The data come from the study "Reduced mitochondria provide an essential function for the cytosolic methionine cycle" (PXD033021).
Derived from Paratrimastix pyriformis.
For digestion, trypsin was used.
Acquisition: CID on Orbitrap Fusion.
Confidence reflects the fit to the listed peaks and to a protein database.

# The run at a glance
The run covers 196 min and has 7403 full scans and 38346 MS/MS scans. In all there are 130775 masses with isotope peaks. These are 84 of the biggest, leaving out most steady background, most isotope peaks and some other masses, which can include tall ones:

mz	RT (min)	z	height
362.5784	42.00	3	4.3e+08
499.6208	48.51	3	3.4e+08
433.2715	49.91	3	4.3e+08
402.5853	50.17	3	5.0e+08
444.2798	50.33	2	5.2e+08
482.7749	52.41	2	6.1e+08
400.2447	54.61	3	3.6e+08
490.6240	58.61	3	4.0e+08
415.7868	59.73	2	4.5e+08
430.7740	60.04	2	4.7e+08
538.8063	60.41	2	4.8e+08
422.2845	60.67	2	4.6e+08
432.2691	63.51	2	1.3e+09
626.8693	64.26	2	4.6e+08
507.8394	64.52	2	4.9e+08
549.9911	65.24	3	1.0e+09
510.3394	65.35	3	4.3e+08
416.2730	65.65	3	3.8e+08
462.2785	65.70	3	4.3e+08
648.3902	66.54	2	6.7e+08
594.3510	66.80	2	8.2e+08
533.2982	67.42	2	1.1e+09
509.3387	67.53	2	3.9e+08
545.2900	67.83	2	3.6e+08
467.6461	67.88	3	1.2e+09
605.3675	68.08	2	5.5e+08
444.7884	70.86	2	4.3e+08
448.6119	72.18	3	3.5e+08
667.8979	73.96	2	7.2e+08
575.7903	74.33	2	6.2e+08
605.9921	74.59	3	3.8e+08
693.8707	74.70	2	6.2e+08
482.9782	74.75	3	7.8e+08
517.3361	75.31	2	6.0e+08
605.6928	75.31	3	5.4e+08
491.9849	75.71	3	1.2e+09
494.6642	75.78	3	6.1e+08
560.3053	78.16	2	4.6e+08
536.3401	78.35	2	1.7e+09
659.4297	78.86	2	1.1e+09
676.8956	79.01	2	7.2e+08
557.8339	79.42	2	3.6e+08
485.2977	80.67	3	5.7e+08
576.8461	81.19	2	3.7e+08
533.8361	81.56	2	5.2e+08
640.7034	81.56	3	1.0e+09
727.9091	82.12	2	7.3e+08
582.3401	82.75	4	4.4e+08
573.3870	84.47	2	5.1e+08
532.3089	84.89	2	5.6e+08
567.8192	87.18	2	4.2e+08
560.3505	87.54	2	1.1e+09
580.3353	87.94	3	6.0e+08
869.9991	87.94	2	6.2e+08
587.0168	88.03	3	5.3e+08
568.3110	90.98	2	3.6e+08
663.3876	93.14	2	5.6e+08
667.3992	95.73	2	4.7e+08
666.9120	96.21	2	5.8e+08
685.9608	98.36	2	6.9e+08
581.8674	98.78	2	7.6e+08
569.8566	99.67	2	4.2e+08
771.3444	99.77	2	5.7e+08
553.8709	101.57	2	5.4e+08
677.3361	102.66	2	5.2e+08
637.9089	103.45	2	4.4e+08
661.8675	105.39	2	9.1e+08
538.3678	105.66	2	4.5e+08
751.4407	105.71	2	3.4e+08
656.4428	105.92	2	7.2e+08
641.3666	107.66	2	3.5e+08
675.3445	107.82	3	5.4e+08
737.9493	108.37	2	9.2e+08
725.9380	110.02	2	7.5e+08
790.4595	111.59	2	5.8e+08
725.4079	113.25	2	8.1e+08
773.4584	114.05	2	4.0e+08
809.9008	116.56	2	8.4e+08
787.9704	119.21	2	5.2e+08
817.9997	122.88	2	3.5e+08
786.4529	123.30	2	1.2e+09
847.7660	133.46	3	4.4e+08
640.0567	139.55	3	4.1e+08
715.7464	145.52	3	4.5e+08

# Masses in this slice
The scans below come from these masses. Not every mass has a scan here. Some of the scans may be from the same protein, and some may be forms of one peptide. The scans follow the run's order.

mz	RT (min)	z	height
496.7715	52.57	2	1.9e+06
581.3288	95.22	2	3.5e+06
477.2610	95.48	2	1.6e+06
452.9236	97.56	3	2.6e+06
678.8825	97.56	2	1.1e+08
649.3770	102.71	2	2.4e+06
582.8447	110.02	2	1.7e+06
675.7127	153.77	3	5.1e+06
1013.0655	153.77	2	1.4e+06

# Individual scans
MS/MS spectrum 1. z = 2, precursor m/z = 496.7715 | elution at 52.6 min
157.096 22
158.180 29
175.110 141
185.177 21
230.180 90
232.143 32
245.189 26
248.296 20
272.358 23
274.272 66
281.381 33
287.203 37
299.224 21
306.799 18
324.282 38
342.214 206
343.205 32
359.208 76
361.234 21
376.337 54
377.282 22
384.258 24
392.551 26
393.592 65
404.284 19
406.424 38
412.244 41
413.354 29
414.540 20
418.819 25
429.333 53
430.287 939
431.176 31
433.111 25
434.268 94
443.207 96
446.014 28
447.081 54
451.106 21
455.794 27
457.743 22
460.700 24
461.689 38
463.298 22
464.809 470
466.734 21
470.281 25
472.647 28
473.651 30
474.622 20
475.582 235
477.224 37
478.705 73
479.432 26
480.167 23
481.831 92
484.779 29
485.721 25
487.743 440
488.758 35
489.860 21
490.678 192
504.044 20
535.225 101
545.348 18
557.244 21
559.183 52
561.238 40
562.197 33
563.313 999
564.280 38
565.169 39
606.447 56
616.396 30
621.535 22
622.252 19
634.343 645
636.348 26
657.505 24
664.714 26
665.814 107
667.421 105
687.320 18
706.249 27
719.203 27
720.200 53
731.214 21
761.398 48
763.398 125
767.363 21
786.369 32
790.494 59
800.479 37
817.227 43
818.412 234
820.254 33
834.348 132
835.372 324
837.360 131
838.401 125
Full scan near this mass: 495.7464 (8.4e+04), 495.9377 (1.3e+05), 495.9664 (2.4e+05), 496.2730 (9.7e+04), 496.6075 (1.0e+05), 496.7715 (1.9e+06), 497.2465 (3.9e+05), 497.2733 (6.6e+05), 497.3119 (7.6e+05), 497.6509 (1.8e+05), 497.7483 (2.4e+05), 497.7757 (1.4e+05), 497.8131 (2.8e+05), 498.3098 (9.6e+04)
Peptide matches:
- [+229.1629]-GFEAPSR (0.60)
- anything else (0.40)
From: Uncharacterized protein (PAPYR_10341, A0ABQ8UB35), if the peptide is right
Peak annotations:
287.20 b1
359.21 y3
412.24 y4-H2O
434.27 b2
563.31 b3
634.34 b4
818.41 b6

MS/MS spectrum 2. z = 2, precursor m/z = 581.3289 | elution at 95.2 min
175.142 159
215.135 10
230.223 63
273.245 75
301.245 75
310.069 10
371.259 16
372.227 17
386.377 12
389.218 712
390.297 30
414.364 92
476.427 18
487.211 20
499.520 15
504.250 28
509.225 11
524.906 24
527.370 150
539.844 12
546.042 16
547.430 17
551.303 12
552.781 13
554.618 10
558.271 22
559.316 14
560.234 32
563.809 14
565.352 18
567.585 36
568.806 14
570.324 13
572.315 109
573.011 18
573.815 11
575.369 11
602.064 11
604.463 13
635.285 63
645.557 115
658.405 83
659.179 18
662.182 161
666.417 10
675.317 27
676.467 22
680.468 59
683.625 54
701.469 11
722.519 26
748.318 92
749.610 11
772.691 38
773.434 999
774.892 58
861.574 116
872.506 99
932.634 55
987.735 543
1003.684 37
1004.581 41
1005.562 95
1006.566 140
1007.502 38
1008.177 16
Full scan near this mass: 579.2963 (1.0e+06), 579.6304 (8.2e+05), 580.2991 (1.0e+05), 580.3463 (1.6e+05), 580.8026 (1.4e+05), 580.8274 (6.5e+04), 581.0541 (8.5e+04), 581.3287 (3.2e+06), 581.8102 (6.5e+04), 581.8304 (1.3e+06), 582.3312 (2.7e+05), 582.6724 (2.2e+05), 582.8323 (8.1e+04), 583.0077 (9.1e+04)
Peptide matches:
- [+229.1629]-ALLMDVDR (0.95)
From: Glucosamine-6-phosphate deaminase 1 (PAPYR_3177, A0ABQ8USP2)
Peak annotations:
389.22 y3
487.21 y4-NH3
504.25 y4
527.37 b3
572.32 precursor-H2O++
635.29 y5
658.41 b4
773.43 b5
872.51 b6

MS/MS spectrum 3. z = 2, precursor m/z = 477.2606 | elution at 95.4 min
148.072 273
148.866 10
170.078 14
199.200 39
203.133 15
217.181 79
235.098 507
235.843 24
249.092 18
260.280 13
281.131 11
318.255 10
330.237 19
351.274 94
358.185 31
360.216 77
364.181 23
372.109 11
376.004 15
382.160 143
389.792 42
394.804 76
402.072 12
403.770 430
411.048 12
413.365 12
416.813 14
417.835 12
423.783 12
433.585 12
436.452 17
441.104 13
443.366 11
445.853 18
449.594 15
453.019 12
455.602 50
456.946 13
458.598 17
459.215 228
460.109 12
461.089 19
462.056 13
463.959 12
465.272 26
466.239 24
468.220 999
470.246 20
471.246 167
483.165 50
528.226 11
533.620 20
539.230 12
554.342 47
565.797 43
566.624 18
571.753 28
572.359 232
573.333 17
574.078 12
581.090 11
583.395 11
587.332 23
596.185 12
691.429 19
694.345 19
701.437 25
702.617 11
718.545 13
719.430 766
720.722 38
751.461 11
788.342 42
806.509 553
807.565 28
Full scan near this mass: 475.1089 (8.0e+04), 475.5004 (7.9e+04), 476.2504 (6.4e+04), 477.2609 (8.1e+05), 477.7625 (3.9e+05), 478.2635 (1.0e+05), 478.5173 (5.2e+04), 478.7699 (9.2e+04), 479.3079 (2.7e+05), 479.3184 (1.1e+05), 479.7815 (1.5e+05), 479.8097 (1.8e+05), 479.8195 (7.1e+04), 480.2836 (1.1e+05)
Peptide matches: no reliable match

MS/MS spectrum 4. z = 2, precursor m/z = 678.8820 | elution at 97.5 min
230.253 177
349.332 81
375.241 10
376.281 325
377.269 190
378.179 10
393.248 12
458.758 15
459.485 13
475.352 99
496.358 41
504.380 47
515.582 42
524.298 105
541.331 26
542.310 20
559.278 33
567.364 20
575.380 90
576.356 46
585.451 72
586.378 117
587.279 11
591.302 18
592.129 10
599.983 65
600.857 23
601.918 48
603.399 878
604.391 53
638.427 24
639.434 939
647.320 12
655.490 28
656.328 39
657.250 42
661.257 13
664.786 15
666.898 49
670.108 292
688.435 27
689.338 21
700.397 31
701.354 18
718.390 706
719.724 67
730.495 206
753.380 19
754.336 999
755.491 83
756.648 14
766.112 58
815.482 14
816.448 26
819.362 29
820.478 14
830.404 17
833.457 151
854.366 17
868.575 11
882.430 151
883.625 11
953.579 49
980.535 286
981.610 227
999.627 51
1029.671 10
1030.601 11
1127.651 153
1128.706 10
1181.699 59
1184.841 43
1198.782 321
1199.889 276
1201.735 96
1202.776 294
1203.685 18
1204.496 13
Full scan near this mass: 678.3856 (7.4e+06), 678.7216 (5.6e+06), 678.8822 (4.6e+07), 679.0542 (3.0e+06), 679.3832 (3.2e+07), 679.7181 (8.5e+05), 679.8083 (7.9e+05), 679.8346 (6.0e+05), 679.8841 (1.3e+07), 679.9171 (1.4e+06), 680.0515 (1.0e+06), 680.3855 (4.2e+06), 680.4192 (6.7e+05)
Peptide matches:
- [+229.1629]-FFDDQVK[+229.1629] (0.99)
From: V-type proton ATPase subunit a (PAPYR_10425, A0ABQ8U8U1)
Peak annotations:
376.28 y1
475.35 y2
524.30 b2
586.38 y3-NH3
603.40 y3
700.40 y4-H2O
754.34 b4
815.48 y5-H2O
816.45 y5-NH3
833.46 y5
882.43 b5
980.54 y6

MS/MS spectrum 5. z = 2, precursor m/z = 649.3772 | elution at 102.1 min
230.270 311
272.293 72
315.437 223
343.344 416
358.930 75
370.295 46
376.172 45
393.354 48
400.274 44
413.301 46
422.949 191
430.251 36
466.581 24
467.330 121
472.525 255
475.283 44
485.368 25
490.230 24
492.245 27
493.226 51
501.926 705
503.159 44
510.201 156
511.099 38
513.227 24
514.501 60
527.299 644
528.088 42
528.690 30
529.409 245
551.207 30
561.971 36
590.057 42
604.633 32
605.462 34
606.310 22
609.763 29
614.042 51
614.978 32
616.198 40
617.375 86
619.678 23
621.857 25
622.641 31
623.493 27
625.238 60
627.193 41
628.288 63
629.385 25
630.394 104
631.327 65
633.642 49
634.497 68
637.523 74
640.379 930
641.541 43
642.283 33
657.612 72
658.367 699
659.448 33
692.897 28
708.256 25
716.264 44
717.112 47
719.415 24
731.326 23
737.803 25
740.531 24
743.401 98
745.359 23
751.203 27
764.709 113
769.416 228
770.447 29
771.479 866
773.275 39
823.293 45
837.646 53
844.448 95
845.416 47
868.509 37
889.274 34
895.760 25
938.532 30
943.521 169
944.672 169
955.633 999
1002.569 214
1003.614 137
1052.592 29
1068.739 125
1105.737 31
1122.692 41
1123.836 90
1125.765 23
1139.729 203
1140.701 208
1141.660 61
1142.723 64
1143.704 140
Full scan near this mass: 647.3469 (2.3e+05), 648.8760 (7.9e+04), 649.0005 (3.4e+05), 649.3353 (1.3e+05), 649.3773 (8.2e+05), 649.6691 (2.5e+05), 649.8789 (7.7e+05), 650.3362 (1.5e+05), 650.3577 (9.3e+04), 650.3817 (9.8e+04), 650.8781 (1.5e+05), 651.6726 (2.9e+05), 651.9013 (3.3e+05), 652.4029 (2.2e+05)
Peptide matches:
- [+229.1629]-IWEIPPSAR (0.98)
From: 4-alpha-glucanotransferase (PAPYR_1866, A0ABQ8UTR8)
Peak annotations:
430.25 y4
527.30 y5
630.39 a3
640.38 y6
658.37 b3
769.42 y7
771.48 b4
868.51 b5
1052.59 b7

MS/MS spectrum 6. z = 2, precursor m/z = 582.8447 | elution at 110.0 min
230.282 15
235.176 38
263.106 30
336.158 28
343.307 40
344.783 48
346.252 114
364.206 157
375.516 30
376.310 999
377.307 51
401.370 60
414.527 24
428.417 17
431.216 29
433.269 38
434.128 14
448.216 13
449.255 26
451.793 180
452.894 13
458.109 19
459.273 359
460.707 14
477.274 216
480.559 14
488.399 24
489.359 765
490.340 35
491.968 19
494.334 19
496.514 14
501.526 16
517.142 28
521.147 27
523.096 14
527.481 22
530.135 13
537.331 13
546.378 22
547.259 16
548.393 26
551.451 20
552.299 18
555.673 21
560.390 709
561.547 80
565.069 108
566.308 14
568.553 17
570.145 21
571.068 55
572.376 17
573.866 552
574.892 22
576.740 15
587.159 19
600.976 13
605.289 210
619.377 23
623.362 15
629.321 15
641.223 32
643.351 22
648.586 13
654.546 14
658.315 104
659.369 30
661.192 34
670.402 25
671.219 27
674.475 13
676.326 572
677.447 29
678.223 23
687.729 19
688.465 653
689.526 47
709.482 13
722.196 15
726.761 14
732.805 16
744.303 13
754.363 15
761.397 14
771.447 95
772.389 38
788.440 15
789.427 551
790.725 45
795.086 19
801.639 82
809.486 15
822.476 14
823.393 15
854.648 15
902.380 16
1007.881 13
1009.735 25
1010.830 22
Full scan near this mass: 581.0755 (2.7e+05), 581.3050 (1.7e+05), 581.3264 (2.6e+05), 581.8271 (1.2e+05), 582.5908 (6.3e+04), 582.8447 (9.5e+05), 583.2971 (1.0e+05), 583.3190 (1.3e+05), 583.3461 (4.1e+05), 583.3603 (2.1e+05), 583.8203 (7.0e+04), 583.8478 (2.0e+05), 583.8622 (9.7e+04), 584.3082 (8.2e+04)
Peptide matches:
- DFTLQALK[+229.1629] (0.95)
From: dihydropyrimidine dehydrogenase (NADP(+)) (PAPYR_2780, A0ABQ8UP25)
Peak annotations:
263.11 b2
336.16 a3
451.79 y6++
489.36 y2
560.39 y3
605.29 b5
658.32 b6-H2O
676.33 b6
688.47 y4
772.39 b7-NH3
789.43 b7

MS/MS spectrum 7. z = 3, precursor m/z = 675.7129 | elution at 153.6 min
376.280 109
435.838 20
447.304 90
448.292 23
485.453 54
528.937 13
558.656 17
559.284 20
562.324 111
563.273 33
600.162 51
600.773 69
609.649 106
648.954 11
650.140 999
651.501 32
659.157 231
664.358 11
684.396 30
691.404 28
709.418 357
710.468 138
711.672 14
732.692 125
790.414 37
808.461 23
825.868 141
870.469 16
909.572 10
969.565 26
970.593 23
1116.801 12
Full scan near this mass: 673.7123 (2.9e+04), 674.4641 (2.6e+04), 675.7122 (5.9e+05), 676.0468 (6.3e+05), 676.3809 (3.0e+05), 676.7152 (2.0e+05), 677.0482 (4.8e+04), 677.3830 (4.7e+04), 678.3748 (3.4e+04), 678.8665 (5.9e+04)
Peptide matches:
- [+229.1629]-SGPNVWVFTVFDAK[+229.1629] (0.99)
From: Uncharacterized protein (PAPYR_5406, A0ABQ8UI14)
Peak annotations:
376.28 y1
447.30 y2
562.32 y3
684.40 b5
691.40 y4-H2O
709.42 y4
808.46 y5
870.47 b6
969.57 b7

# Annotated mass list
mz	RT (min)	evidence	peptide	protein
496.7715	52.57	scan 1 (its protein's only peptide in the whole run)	[+229.1629]-GFEAPSR (uncertain)	Uncharacterized protein (A0ABQ8UB35), if the peptide is right (rests on one peptide)
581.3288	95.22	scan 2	[+229.1629]-ALLMDVDR	Glucosamine-6-phosphate deaminase 1 (A0ABQ8USP2)
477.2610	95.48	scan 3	unlabelled	-
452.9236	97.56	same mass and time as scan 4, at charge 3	[+229.1629]-FFDDQVK[+229.1629]	V-type proton ATPase subunit a (A0ABQ8U8U1)
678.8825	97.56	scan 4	[+229.1629]-FFDDQVK[+229.1629]	V-type proton ATPase subunit a (A0ABQ8U8U1)
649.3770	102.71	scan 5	[+229.1629]-IWEIPPSAR	4-alpha-glucanotransferase (A0ABQ8UTR8)
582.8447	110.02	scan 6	DFTLQALK[+229.1629]	dihydropyrimidine dehydrogenase (NADP(+)) (A0ABQ8UP25)
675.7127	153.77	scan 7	[+229.1629]-SGPNVWVFTVFDAK[+229.1629]	Uncharacterized protein (A0ABQ8UI14)
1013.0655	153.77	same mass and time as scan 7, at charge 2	[+229.1629]-SGPNVWVFTVFDAK[+229.1629]	Uncharacterized protein (A0ABQ8UI14)